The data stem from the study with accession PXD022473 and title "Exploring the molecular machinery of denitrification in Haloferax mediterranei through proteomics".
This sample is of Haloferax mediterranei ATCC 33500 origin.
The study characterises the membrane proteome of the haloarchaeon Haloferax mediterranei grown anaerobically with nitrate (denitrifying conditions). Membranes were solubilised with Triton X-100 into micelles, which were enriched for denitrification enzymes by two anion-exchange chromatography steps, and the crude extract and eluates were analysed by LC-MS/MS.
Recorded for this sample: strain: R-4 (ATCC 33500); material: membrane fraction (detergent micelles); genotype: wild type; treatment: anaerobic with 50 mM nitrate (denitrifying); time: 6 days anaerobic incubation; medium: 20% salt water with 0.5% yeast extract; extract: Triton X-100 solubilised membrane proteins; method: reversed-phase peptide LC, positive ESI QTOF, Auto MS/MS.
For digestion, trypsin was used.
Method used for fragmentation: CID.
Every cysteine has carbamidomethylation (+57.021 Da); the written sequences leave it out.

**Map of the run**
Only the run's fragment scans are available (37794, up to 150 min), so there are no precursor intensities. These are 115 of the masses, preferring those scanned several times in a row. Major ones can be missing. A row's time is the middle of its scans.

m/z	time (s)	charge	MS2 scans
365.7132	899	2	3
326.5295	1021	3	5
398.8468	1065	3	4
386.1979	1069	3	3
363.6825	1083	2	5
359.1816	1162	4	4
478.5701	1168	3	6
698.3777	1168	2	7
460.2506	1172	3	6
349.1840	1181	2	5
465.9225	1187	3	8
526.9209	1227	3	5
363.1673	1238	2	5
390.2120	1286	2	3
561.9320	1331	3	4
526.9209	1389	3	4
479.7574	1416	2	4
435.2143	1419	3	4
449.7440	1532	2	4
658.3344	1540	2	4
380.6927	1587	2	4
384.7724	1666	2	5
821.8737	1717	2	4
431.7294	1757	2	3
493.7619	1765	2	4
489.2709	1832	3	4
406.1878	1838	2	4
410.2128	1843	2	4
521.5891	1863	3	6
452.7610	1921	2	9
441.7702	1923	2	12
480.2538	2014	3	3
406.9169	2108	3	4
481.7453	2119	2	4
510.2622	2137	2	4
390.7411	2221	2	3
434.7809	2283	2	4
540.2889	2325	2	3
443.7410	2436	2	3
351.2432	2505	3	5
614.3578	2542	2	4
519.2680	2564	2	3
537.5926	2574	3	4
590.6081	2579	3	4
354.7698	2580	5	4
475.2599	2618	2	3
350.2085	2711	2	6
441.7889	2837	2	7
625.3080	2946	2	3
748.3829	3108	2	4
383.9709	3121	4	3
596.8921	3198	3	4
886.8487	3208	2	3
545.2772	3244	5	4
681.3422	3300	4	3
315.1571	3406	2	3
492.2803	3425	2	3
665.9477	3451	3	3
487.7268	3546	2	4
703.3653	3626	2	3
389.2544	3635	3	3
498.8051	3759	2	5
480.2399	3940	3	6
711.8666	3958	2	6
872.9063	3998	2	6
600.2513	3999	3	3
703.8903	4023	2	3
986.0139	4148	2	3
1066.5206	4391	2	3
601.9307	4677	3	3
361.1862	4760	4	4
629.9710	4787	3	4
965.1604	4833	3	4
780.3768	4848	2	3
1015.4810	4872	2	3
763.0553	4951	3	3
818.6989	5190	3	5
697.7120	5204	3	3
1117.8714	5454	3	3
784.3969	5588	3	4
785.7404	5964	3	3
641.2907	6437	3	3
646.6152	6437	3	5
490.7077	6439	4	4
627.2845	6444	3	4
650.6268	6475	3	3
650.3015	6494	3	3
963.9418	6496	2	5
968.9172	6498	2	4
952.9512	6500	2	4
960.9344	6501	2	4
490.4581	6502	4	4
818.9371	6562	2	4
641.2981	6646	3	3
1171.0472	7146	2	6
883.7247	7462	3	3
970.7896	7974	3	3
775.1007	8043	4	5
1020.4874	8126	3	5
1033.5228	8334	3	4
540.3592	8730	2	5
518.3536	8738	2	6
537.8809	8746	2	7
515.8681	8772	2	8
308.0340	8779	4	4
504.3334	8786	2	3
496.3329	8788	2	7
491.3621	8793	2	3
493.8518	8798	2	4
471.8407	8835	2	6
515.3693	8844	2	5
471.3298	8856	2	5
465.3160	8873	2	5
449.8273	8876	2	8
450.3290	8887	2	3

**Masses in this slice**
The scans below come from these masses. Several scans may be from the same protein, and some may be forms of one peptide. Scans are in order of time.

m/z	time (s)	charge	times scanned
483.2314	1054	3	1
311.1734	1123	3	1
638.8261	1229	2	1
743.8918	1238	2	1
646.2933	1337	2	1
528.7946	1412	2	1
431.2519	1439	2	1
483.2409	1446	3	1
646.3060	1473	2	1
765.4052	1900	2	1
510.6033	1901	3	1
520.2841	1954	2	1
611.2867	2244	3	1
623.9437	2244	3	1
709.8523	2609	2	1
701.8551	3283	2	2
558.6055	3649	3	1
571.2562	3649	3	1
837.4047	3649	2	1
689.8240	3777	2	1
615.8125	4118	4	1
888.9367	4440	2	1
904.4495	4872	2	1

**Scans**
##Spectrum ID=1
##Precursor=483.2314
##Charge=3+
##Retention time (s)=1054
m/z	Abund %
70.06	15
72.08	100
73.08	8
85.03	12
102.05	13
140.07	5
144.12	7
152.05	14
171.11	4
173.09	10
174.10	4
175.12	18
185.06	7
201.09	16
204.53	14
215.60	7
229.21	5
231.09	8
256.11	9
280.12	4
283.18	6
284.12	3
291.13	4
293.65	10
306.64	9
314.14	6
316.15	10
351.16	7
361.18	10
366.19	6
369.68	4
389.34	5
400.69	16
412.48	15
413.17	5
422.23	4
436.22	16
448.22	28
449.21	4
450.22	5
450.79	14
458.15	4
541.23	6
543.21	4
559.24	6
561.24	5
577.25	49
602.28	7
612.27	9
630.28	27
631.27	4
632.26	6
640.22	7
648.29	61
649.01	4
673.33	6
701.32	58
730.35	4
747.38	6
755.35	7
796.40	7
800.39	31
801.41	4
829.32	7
Peak labels: 72.08 imm V, 648.29 y_6, 701.32 b_7, 577.25 y_5, 800.39 b_8, 448.22 y_4, 630.28 b_6, 175.12 y_1, 201.09 internal AE, 400.69 b_8(2+), 436.22 b_9(2+), 102.05 imm E, 361.18 y_3, 306.64 b_6-H2O(2+), 612.27 b_6-H2O, 73.08 imm V isotope, 351.16 b_7(2+), 215.60 y_4-H2O(2+), 673.33 a_7, 541.23 b_5-H2O, 631.27 y_6-NH3
Matches:
  RDEGTAAVAESADR (99%)

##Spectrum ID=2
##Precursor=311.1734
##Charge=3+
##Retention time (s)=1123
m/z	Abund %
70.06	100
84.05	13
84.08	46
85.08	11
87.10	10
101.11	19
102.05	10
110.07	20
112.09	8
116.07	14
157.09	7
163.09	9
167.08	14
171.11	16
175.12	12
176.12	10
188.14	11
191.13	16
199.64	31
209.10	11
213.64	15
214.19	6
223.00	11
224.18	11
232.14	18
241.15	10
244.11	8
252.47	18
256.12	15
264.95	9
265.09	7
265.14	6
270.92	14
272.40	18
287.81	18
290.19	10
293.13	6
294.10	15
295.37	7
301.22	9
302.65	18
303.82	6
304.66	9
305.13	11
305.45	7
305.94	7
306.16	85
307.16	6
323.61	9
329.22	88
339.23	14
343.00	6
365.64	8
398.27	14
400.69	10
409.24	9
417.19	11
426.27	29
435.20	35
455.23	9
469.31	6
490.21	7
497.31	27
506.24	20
Peak labels: 70.06 imm P, 329.22 b_3, 306.16 y_2, 84.08 imm K-NH3, 435.20 y_3, 426.27 b_4, 497.31 b_5, 506.24 y_4, 101.11 a_1, 175.12 y_1, 209.10 y_3-H2O(2+), 417.19 y_3-H2O, 224.18 b_2-H2O, 102.05 imm E, 301.22 a_3, 409.24 b_4-NH3, 469.31 a_5, 214.19 a_2
Matches:
  KISPAEMR (95%)

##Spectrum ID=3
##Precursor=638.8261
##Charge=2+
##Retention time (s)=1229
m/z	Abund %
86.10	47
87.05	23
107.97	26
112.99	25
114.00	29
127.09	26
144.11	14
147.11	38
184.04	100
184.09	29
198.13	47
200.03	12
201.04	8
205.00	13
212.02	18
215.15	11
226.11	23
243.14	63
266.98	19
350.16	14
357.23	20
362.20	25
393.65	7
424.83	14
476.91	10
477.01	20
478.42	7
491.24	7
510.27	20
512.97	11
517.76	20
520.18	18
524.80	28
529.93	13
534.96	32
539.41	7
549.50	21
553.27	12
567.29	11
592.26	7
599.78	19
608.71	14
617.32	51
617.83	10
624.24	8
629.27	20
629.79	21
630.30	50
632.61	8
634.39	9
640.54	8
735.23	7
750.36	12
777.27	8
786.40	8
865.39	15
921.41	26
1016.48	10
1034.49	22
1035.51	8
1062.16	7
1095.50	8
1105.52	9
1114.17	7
Peak labels: 243.14 b_2, 630.30 precursor-NH3(2+), 86.10 imm L/I, 921.41 y_8, 362.20 y_3, 1034.49 y_9, 510.27 b_5-NH3, 517.76 y_9(2+), 553.27 y_10(2+), 750.36 y_6, 215.15 a_2, 1016.48 y_9-H2O, 1105.52 y_10, 786.40 b_7, 491.24 y_4
Matches:
  K[Carbamyl]AIGNQMEQSK (90%)

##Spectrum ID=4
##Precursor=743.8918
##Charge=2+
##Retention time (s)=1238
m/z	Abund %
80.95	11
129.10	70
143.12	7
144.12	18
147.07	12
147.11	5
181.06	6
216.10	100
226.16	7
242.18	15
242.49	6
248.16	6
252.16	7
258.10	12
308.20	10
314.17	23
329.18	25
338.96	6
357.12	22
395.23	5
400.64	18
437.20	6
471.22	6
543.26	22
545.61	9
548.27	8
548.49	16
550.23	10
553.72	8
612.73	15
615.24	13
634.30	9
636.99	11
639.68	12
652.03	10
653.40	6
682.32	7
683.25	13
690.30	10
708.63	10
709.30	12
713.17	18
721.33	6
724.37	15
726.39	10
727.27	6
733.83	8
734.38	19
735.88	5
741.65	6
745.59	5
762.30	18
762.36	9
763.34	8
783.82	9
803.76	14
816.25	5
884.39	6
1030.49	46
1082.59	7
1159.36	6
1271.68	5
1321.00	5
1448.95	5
Peak labels: 216.10 b_2, 129.10 y_1-H2O, 1030.49 y_9, 329.18 b_3, 634.30 y_5, 763.34 y_6, 653.40 b_6, 248.16 y_2, 1271.68 y_11, 147.11 y_1
Matches:
  SQLKPVAEEQETK (99%)

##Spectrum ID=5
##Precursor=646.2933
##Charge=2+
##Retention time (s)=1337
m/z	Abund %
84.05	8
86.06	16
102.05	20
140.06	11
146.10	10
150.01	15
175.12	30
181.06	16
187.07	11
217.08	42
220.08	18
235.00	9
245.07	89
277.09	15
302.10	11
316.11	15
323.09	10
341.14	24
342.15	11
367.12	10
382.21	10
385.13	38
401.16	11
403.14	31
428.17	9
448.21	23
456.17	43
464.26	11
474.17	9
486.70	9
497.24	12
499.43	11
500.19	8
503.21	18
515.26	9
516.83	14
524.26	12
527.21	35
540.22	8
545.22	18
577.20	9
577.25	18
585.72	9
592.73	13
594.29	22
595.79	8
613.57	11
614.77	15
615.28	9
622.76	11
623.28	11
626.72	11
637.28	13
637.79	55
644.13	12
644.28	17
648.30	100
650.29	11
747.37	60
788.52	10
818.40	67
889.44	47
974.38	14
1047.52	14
Compared with scan 1, this peptide measures about 156.10 Da lighter. Recurring here: scan 1's y_4, y_5 and y_6. Shifted by that mass: scan 1's b_7 to 545.22 (b_6 here), b_8 to 644.28 (b_7 here).
Peak labels: 648.30 y_6, 245.07 b_2, 818.40 y_8, 747.37 y_7, 637.79 precursor-NH3(2+), 889.44 y_9, 456.17 b_5-H2O, 217.08 a_2, 385.13 b_4-H2O, 527.21 b_6-H2O, 403.14 b_4, 448.21 y_4, 102.05 imm E, 545.22 b_6, 577.25 y_5, 644.28 b_7, 1047.52 y_11, 637.28 precursor-H2O(2+), 524.26 y_11(2+), 302.10 b_3, 187.07 internal EG, 515.26 y_11-H2O(2+), 84.05 imm E-H2O
Matches:
  DEGTAAVAESADR (99%)

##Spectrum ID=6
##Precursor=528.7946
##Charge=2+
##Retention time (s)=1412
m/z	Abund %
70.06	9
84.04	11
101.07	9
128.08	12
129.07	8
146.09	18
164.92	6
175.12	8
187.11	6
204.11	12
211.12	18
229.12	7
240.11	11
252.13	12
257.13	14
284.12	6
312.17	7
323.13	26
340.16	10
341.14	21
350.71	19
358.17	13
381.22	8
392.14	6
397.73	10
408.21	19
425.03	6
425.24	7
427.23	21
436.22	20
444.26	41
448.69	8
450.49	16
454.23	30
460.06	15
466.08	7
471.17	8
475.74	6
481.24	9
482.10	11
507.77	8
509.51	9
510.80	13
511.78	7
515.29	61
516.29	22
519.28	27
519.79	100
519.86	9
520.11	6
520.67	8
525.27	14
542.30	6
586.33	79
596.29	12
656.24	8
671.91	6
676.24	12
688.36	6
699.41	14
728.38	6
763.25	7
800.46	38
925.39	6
Peak labels: 519.79 precursor-H2O(2+), 586.33 y_6, 515.29 y_5, 444.26 y_4, 800.46 y_8, 454.23 b_4-NH3, 341.14 b_3-NH3, 427.23 y_4-NH3, 257.13 b_2, 525.27 b_5-NH3, 699.41 y_7, 358.17 b_3, 596.29 b_6-NH3, 84.04 imm Q-NH3, 340.16 b_3-H2O, 70.06 imm P, 101.07 a_1, 175.12 y_1, 542.30 b_5
Matches:
  QQTLAAPATR (99%)

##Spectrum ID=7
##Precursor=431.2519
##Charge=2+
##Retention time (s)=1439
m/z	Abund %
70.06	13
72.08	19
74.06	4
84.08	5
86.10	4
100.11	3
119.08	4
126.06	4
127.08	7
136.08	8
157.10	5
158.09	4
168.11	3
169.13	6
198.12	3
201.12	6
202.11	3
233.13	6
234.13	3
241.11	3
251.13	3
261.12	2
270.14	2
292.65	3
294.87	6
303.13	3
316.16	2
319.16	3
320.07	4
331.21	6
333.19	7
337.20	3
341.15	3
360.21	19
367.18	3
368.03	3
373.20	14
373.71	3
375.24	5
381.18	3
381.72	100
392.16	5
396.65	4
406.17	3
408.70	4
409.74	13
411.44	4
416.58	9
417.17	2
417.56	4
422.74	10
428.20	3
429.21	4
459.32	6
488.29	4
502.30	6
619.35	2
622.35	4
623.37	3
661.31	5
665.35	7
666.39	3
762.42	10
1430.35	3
Peak labels: 381.72 y_6(2+), 72.08 imm V, 373.20 y_6-NH3(2+), 70.06 imm P, 762.42 y_6, 422.74 precursor-NH3(2+), 136.08 imm Y, 333.19 y_5(2+), 331.21 y_3, 502.30 y_4, 169.13 a_2, 157.10 internal GV, 158.09 y_1-NH3
Matches:
  VPYK[Carbamyl]GVR (85%)
  something else (15%)

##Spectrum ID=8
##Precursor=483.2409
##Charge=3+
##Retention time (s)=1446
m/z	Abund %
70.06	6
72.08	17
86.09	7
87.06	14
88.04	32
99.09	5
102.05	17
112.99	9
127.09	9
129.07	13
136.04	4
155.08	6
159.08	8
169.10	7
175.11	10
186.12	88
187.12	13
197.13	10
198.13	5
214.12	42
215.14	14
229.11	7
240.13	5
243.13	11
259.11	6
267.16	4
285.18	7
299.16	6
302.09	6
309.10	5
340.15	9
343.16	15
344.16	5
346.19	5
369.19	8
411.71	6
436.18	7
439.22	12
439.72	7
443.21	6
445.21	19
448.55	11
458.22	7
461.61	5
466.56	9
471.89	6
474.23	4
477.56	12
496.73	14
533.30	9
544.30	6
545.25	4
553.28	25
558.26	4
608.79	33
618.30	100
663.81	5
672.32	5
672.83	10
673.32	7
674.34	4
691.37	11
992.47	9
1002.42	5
Peak labels: 186.12 a_2, 214.12 b_2, 608.79 y_11-H2O(2+), 553.28 y_10(2+), 102.05 imm E, 72.08 imm V, 343.16 b_3, 496.73 y_9(2+), 215.14 internal EI-CO, 87.06 a_1, 477.56 precursor-NH3(3+), 439.22 y_8(2+), 691.37 y_6, 243.13 internal EI, 533.30 y_4, 992.47 y_9, 369.19 y_10(3+), 86.09 imm L/I, 346.19 y_6(2+), 267.16 y_4(2+), 674.34 y_6-NH3
Matches:
  NVEIN[Deamidated]GESATEKR (98%)

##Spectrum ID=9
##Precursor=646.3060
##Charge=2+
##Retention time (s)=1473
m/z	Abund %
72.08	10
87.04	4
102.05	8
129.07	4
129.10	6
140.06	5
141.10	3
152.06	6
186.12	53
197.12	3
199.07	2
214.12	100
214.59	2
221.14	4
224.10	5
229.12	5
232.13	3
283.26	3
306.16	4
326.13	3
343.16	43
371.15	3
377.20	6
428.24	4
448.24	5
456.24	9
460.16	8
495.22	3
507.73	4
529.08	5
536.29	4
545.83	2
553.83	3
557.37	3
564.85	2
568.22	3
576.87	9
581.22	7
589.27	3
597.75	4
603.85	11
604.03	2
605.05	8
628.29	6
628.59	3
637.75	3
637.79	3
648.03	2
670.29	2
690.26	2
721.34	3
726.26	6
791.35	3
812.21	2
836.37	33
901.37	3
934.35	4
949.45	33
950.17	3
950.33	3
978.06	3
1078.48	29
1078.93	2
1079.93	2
Against scan 8, this peptide measures about 156.10 Da lighter. Shared peaks include that scan's b_2 and b_3. Moved by the same mass: scan 8's y_4 to 377.20 (y_3 here), y_9 to 836.37 (y_8 here).
Peak labels: 214.12 b_2, 186.12 a_2, 343.16 b_3, 836.37 y_8, 949.45 y_9, 1078.48 y_10, 72.08 imm V, 456.24 b_4, 129.10 y_1-H2O, 628.29 b_6, 377.20 y_3, 229.12 internal VE, 448.24 y_4, 637.79 precursor-NH3(2+), 721.34 y_7
Matches:
  NVEIN[Deamidated]GESATEK (99%)

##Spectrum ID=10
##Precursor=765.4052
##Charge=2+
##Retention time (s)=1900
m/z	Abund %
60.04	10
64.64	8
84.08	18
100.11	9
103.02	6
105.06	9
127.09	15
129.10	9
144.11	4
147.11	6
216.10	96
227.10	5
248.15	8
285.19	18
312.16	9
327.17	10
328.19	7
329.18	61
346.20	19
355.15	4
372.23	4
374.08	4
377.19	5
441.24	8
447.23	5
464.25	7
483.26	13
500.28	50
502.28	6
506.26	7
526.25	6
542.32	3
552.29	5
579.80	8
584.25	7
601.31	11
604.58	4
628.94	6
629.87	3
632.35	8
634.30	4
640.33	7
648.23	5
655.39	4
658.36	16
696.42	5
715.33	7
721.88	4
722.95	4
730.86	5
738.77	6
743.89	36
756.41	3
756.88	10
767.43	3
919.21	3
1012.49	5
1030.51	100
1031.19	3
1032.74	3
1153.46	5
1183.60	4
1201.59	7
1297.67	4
Relative to scan 4, the neutral mass is about 43.03 Da heavier. The peaks in common include scan 4's b_2, b_3, y_1, y_5 and y_9.
Peak labels: 1030.51 y_9, 216.10 b_2, 329.18 b_3, 500.28 b_4, 84.08 imm K-NH3, 483.26 b_4-NH3, 601.31 y_10(2+), 60.04 a_1, 756.88 precursor-NH3(2+), 129.10 y_1-H2O, 1201.59 y_10, 147.11 y_1, 526.25 internal PVAEE, 1012.49 y_9-H2O, 634.30 y_5, 721.88 y_12(2+), 1183.60 y_10-H2O, 1297.67 y_11-NH3, 767.43 b_7
Matches:
  SQLK[Carbamyl]PVAEEQETK (90%)

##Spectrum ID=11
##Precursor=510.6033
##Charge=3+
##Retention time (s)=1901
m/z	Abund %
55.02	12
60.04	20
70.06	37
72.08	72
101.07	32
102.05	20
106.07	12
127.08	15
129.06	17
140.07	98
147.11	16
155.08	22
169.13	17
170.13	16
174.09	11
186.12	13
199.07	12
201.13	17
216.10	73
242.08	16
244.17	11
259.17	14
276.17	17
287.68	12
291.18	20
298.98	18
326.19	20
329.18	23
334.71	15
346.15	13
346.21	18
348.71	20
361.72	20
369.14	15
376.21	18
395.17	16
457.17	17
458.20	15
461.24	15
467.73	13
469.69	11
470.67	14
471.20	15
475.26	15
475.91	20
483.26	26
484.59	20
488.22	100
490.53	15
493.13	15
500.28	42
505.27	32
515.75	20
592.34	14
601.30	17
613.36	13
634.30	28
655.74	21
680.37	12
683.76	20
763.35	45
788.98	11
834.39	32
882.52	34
The same neutral mass as scan 10, at another charge and at about the same time. Shared peaks include scan 10's b_2, b_3, b_4, y_5 and y_10(2+).
Peak labels: 216.10 b_2, 72.08 imm V, 763.35 y_6, 500.28 b_4, 70.06 imm P, 505.27 y_4, 834.39 y_7, 634.30 y_5, 483.26 b_4-NH3, 329.18 b_3, 348.71 b_6(2+), 102.05 imm E, 515.75 y_9(2+), 60.04 a_1, 601.30 y_10(2+), 199.07 b_2-NH3
Matches:
  SQLK[Carbamyl]PVAEEQETK (90%)

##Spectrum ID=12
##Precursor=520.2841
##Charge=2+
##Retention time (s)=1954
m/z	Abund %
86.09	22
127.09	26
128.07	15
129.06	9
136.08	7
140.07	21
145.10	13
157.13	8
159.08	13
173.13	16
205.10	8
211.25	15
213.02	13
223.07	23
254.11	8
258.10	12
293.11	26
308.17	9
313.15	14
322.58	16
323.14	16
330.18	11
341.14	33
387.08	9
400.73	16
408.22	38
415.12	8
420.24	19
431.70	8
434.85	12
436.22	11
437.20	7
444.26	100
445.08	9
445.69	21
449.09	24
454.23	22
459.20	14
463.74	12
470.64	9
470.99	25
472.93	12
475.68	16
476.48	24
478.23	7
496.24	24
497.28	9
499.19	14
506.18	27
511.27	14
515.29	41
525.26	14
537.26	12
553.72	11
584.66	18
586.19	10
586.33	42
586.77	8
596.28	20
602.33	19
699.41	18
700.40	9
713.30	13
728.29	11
Relative to scan 6, the neutral mass is about 17.02 Da lighter. Recurring here: that scan's y_4, y_5, y_6 and y_7. Shifted by that mass: that scan's b_3 to 341.14.
Peak labels: 444.26 y_4, 586.33 y_6, 515.29 y_5, 341.14 b_3, 223.07 b_2-NH3, 454.23 b_4, 86.09 imm L/I, 699.41 y_7, 323.14 b_3-H2O, 400.73 y_8(2+), 511.27 precursor-H2O(2+), 313.15 a_3, 436.22 b_4-H2O, 330.18 y_3-NH3, 497.28 y_5-H2O, 437.20 b_4-NH3
Matches:
  [Gln->pyro-Glu]-QQTLAAPATR (99%)

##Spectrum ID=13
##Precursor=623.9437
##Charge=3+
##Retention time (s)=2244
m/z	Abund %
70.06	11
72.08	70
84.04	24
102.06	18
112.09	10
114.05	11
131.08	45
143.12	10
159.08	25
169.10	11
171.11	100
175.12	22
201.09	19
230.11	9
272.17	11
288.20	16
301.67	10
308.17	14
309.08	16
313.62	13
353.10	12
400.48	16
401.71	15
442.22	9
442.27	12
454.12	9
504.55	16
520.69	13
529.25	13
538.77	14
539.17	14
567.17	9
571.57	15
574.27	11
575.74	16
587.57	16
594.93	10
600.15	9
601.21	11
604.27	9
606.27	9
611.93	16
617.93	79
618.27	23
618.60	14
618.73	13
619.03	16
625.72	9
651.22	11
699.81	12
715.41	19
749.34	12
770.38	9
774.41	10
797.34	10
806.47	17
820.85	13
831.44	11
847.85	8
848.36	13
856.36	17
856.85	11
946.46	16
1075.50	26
Peak labels: 617.93 precursor-H2O(3+), 131.08 a_2, 159.08 b_2, 84.04 imm E-H2O, 175.12 y_1, 102.06 imm E, 856.36 y_16(2+), 401.71 y_7(2+), 539.17 b_6, 848.36 y_16-NH3(2+) isotope, 820.85 y_15(2+), 70.06 imm P, 272.17 y_2, 594.93 y_17(3+), 112.09 imm R-NH3, 301.67 y_5(2+), 230.11 b_3, 847.85 y_16-NH3(2+)
Matches:
  SAAEAAEAAEEAESSRPR and a potassium ion in place of a proton (+37.956 Da), position not fixed by the fragments (40%)
  something else (60%)

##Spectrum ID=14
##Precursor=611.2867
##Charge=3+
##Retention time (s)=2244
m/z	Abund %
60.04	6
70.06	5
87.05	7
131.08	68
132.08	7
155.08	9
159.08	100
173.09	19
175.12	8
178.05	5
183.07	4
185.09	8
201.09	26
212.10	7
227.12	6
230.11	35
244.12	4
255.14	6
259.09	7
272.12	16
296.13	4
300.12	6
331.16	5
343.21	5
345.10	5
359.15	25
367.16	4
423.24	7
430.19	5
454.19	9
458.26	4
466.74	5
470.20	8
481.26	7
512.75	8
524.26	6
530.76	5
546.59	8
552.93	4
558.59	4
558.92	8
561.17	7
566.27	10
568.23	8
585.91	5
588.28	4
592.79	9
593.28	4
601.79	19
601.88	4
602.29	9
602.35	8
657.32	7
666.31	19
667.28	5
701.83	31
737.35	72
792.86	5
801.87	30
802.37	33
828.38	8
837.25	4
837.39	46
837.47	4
Peak labels: 159.08 b_2, 737.35 y_14(2+), 131.08 a_2, 837.39 y_16(2+), 230.11 b_3, 802.37 y_15(2+) isotope, 701.83 y_13(2+), 801.87 y_15(2+), 201.09 internal AE, 359.15 b_4, 173.09 internal AE-CO, 666.31 y_12(2+), 601.79 y_11(2+), 272.12 internal AAE, 566.27 y_10(2+), 592.79 y_11-H2O(2+), 828.38 y_16-H2O(2+), 175.12 y_1, 259.09 internal EE, 212.10 b_3-H2O, 657.32 y_12-H2O(2+), 255.14 y_2-NH3, 430.19 b_5, 530.76 y_9(2+), 792.86 y_15-H2O(2+), 593.28 y_11-NH3(2+), 183.07 internal AE-H2O, 558.59 y_16(3+)
Matches:
  SAAEAAEAAEEAESSRPR (99%)

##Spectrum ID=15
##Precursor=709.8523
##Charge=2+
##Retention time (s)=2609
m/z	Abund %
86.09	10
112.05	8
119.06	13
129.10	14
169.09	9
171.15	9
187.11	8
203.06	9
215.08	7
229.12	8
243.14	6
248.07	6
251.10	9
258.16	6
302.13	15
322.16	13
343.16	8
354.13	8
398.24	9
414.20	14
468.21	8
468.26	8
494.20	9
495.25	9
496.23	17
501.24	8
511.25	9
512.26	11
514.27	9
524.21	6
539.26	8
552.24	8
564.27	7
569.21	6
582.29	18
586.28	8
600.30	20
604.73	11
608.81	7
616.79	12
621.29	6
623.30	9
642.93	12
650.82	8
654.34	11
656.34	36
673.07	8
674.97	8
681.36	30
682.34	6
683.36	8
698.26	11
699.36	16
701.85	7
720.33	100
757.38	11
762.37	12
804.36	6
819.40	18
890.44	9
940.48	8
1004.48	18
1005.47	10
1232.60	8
Peak labels: 720.33 y_6, 656.34 y_6-CH4SO, 681.36 b_7-H2O, 600.30 b_6, 1004.48 y_9, 819.40 y_7, 582.29 b_6-H2O, 699.36 b_7, 302.13 b_3, 414.20 internal DLNA, 322.16 y_2, 616.79 y_11(2+), 86.09 imm L/I, 511.25 b_5-H2O, 169.09 b_2-H2O, 890.44 y_8, 229.12 internal DL, 552.24 y_4, 1232.60 y_11, 343.16 internal DLN, 940.48 y_9-CH4SO, 187.11 b_2, 682.34 b_7-NH3, 258.16 y_2-CH4SO
Matches:
  SVDLNAVPATEM[Oxidation]R (99%)

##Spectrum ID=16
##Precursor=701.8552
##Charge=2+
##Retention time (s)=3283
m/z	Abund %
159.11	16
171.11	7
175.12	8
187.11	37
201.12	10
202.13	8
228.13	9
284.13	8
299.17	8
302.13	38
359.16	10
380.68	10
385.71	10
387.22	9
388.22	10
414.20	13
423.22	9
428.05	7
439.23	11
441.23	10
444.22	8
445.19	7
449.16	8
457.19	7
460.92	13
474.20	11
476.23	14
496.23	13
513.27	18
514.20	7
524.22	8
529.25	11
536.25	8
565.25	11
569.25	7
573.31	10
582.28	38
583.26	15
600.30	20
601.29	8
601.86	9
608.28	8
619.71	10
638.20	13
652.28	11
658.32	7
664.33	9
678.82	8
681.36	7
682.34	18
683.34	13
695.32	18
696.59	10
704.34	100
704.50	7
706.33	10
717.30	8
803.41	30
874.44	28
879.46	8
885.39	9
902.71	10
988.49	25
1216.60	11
Compared with scan 15, this peptide measures about 15.99 Da lighter. Shared peaks include scan 15's b_2, b_3 and b_6. Moved by the same mass: that scan's y_4 to 536.25, y_6 to 704.34, y_7 to 803.41, y_8 to 874.44, y_9 to 988.49.
Peak labels: 704.34 y_6, 582.28 b_6-H2O, 302.13 b_3, 187.11 b_2, 803.41 y_7, 874.44 y_8, 988.49 y_9, 600.30 b_6, 682.34 b_7-NH3, 159.11 a_2, 583.26 b_6-NH3, 529.25 b_5, 1216.60 y_11, 228.13 internal LN, 284.13 b_3-H2O, 536.25 y_4, 299.17 internal LNA, 175.12 y_1, 171.11 internal AV, 681.36 b_7-H2O
Matches:
  SVDLNAVPATEMR (99%)

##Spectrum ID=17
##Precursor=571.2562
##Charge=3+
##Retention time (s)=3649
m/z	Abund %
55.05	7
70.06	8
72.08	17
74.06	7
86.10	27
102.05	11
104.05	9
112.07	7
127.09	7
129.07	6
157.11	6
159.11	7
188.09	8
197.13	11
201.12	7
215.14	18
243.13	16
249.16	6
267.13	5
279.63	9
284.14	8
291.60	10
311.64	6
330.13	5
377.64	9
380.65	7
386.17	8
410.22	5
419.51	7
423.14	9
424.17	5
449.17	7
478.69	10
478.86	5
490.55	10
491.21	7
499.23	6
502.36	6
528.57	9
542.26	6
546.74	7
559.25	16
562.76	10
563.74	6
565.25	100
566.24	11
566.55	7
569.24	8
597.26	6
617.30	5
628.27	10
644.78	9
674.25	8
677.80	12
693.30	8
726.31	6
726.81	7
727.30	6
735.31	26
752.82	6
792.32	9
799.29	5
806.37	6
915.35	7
Peak labels: nothing assigned
Matches: unassigned

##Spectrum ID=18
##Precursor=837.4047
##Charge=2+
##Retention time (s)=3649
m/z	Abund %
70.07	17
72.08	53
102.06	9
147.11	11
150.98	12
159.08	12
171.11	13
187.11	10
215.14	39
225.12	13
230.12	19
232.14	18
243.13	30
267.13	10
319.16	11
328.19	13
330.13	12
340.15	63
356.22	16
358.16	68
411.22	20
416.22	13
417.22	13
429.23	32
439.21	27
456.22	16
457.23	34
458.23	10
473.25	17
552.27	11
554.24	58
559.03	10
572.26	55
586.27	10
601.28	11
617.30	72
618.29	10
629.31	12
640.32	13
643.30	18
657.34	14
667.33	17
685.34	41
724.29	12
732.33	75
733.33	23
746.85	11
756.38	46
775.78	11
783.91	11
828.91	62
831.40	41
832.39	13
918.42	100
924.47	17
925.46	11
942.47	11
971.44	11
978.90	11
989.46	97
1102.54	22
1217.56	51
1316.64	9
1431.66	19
Peak labels: 918.42 y_10, 989.46 y_11, 732.33 y_8, 617.30 y_7, 358.16 b_3, 340.15 b_3-H2O, 828.91 precursor-NH3(2+), 554.24 b_5-H2O, 572.26 b_5, 72.08 imm V, 1217.56 y_13, 756.38 b_7, 685.34 b_6, 831.40 y_9, 215.14 a_2, 457.23 b_4, 429.23 a_4, 243.13 b_2, 439.21 b_4-H2O, 1102.54 y_12, 1431.66 y_15, 232.14 y_2, 70.07 imm P, 667.33 b_6-H2O, 473.25 y_5, 924.47 b_9-H2O, 456.22 y_5-NH3, 328.19 internal LDV, 416.22 y_4, 225.12 b_2-H2O, 330.13 internal DVD, 159.08 internal AS, 942.47 b_9, 971.44 y_11-H2O, 187.11 internal SV, 102.06 a_1, 1316.64 y_14
Matches:
  ELDVDLASVDGSGPSGR (99%)

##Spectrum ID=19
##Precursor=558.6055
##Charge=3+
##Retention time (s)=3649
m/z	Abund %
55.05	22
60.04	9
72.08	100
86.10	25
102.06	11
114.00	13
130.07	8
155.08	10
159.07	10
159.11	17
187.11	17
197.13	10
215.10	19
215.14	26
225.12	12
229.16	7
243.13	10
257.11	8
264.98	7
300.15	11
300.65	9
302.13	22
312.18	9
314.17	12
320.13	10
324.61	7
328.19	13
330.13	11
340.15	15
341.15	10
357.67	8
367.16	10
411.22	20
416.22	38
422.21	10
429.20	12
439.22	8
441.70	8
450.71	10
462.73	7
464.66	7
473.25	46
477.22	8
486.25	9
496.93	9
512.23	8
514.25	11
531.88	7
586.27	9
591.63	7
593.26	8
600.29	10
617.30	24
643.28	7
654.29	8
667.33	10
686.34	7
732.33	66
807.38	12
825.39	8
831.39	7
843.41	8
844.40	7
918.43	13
The same neutral mass as scan 18, at another charge and at about the same time. Shared peaks include scan 18's y_5, y_7, y_8, y_9 and y_10.
Peak labels: 72.08 imm V, 732.33 y_8, 473.25 y_5, 215.14 a_2, 86.10 imm L/I, 617.30 y_7, 302.13 internal SVD, 159.11 internal SV-CO, 187.11 internal SV, 340.15 b_3-H2O, 918.43 y_10, 328.19 internal LDV, 102.06 a_1, 330.13 internal DVD, 600.29 y_13-H2O(2+), 450.71 y_10-H2O(2+), 155.08 internal GP, 667.33 b_6-H2O, 439.22 b_4-H2O, 843.41 b_8, 831.39 y_9
Matches:
  ELDVDLASVDGSGPSGR (90%)

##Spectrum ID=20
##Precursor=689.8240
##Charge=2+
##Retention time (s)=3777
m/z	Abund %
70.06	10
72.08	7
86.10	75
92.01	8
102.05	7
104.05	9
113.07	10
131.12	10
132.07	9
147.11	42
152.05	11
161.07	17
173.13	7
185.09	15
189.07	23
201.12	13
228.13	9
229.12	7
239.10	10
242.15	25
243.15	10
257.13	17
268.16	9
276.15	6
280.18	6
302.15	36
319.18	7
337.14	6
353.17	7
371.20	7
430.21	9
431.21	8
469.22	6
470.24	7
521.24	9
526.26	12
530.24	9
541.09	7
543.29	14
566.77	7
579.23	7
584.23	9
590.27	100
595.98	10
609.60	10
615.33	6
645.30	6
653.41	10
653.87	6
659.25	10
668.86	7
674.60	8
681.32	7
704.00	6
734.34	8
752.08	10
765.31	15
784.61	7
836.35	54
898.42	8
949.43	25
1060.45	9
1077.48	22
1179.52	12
Peak labels: 86.10 imm L/I, 836.35 y_7, 147.11 y_1, 302.15 b_3, 949.43 y_8, 242.15 internal LQ, 189.07 b_2, 1077.48 y_9, 161.07 a_2, 765.31 y_6, 543.29 b_5, 526.26 b_5-NH3, 521.24 y_4, 1060.45 y_9-NH3, 530.24 y_9-H2O(2+), 104.05 imm M, 430.21 b_4, 276.15 y_2
Matches:
  GMLQLADEMNEK (99%)

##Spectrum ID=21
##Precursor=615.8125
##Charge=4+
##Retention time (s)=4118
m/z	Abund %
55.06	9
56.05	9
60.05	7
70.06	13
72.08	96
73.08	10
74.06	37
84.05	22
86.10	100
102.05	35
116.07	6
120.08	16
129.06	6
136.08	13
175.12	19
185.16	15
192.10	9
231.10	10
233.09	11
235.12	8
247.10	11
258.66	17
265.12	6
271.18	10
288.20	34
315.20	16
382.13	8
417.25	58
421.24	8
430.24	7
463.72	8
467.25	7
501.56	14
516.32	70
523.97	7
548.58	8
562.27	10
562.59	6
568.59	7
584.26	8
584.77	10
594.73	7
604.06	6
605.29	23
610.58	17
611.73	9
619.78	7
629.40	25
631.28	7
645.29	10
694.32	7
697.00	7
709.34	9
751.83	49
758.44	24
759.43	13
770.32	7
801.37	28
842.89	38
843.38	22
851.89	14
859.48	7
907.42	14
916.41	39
Peak labels: 86.10 imm L/I, 72.08 imm V, 516.32 y_4, 417.25 y_3, 751.83 b_13(2+), 916.41 b_16(2+), 842.89 b_15-H2O(2+), 74.06 imm T, 102.05 imm E, 288.20 y_2, 801.37 b_14(2+), 629.40 y_5, 758.44 y_6, 84.05 imm E-H2O, 175.12 y_1, 258.66 y_4(2+), 315.20 y_5(2+), 851.89 b_15(2+), 501.56 b_13(3+), 907.42 b_16-H2O(2+), 136.08 imm Y, 70.06 imm P, 247.10 b_2-H2O, 73.08 imm V isotope, 271.18 y_2-NH3, 421.24 y_7-H2O(2+), 235.12 internal PH, 859.48 y_7, 430.24 y_7(2+), 694.32 b_12(2+), 265.12 b_2
Matches:
  YTAPHVTHHDEVDVTELVELR (99%)

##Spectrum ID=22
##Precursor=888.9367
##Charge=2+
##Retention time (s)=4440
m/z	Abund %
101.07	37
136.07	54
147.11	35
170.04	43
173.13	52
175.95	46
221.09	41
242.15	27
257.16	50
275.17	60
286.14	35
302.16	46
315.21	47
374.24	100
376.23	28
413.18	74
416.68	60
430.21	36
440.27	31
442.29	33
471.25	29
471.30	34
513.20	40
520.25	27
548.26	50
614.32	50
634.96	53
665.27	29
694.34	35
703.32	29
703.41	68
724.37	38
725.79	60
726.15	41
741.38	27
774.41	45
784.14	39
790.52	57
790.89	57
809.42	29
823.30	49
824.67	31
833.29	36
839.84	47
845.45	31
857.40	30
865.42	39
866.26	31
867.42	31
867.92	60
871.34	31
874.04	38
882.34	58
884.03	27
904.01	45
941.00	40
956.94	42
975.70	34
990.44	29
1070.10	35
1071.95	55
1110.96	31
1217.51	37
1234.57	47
Peak labels: 374.24 y_3, 413.18 b_4-NH3, 275.17 y_2, 614.32 b_6, 257.16 y_2-H2O, 1234.57 y_10, 302.16 b_3, 430.21 b_4
Matches:
  GMLQLADEMNEK[Carbamyl]VQK (40%)
  something else (60%)

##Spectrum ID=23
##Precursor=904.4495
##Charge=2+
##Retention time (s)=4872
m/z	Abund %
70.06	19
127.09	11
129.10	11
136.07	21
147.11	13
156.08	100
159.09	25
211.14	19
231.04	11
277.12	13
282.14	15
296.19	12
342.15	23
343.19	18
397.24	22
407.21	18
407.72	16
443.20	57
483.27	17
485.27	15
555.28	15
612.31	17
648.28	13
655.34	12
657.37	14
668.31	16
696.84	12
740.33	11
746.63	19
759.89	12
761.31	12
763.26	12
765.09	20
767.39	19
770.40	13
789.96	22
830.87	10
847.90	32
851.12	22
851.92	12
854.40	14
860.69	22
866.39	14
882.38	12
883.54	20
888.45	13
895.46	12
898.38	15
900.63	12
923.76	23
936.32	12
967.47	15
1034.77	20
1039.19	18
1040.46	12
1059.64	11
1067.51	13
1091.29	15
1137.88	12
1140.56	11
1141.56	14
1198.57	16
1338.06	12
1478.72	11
Peak labels: 156.08 y_1, 443.20 y_3, 847.90 y_16(2+), 342.15 y_2, 70.06 imm P, 767.39 b_8, 668.31 b_7, 967.47 b_10, 1141.56 y_10 isotope, 895.46 precursor-H2O(2+), 1140.56 y_10
Matches:
  LPDVGEGVAEGELVTWH (75%)
  something else (25%)

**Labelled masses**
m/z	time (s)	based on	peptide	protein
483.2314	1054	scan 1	RDEGTAAVAESADR	pdhC
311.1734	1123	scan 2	KISPAEMR	pdhC
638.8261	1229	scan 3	K[Carbamyl]AIGNQMEQSK	pdhC
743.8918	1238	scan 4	SQLKPVAEEQETK	pdhC
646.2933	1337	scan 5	DEGTAAVAESADR	pdhC
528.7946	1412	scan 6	QQTLAAPATR	pdhC
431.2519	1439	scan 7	VPYK[Carbamyl]GVR	pdhC
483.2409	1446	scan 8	NVEIN[Deamidated]GESATEKR	pdhC
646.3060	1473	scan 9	NVEIN[Deamidated]GESATEK	pdhC
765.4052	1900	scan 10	SQLK[Carbamyl]PVAEEQETK	pdhC
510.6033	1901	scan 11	SQLK[Carbamyl]PVAEEQETK	pdhC
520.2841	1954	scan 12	[Gln->pyro-Glu]-QQTLAAPATR	pdhC
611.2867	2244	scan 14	SAAEAAEAAEEAESSRPR	pdhC
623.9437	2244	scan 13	SAAEAAEAAEEAESSRPR plus a potassium ion in place of a proton (+37.956 Da), site not determined (only a guess)	pdhC, if the peptide is right
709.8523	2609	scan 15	SVDLNAVPATEM[Oxidation]R	pdhC
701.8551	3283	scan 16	SVDLNAVPATEMR	pdhC
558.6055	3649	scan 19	ELDVDLASVDGSGPSGR	pdhC
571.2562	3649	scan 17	unknown	-
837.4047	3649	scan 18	ELDVDLASVDGSGPSGR	pdhC
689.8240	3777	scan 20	GMLQLADEMNEK	pdhC
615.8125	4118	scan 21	YTAPHVTHHDEVDVTELVELR	pdhC
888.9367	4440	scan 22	GMLQLADEMNEK[Carbamyl]VQK (only a guess)	pdhC, if the peptide is right
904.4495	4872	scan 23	LPDVGEGVAEGELVTWH (uncertain)	pdhC, if the peptide is right

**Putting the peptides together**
- Scans 1, 2, 3, 4, 5, 6, 7, 8, 9, 10, 11, 12, 14, 15, 16, 18, 19, 20 and 21: 14 peptides of 2-oxo acid dehydrogenase subunit E2 (pdhC, I3R8Q8). These scans cover residues 125-141, 149-202, 209-221, 274-325, 387-398 and 406-413 of its 500 residues. Scans 13, 22 and 23 may belong here too.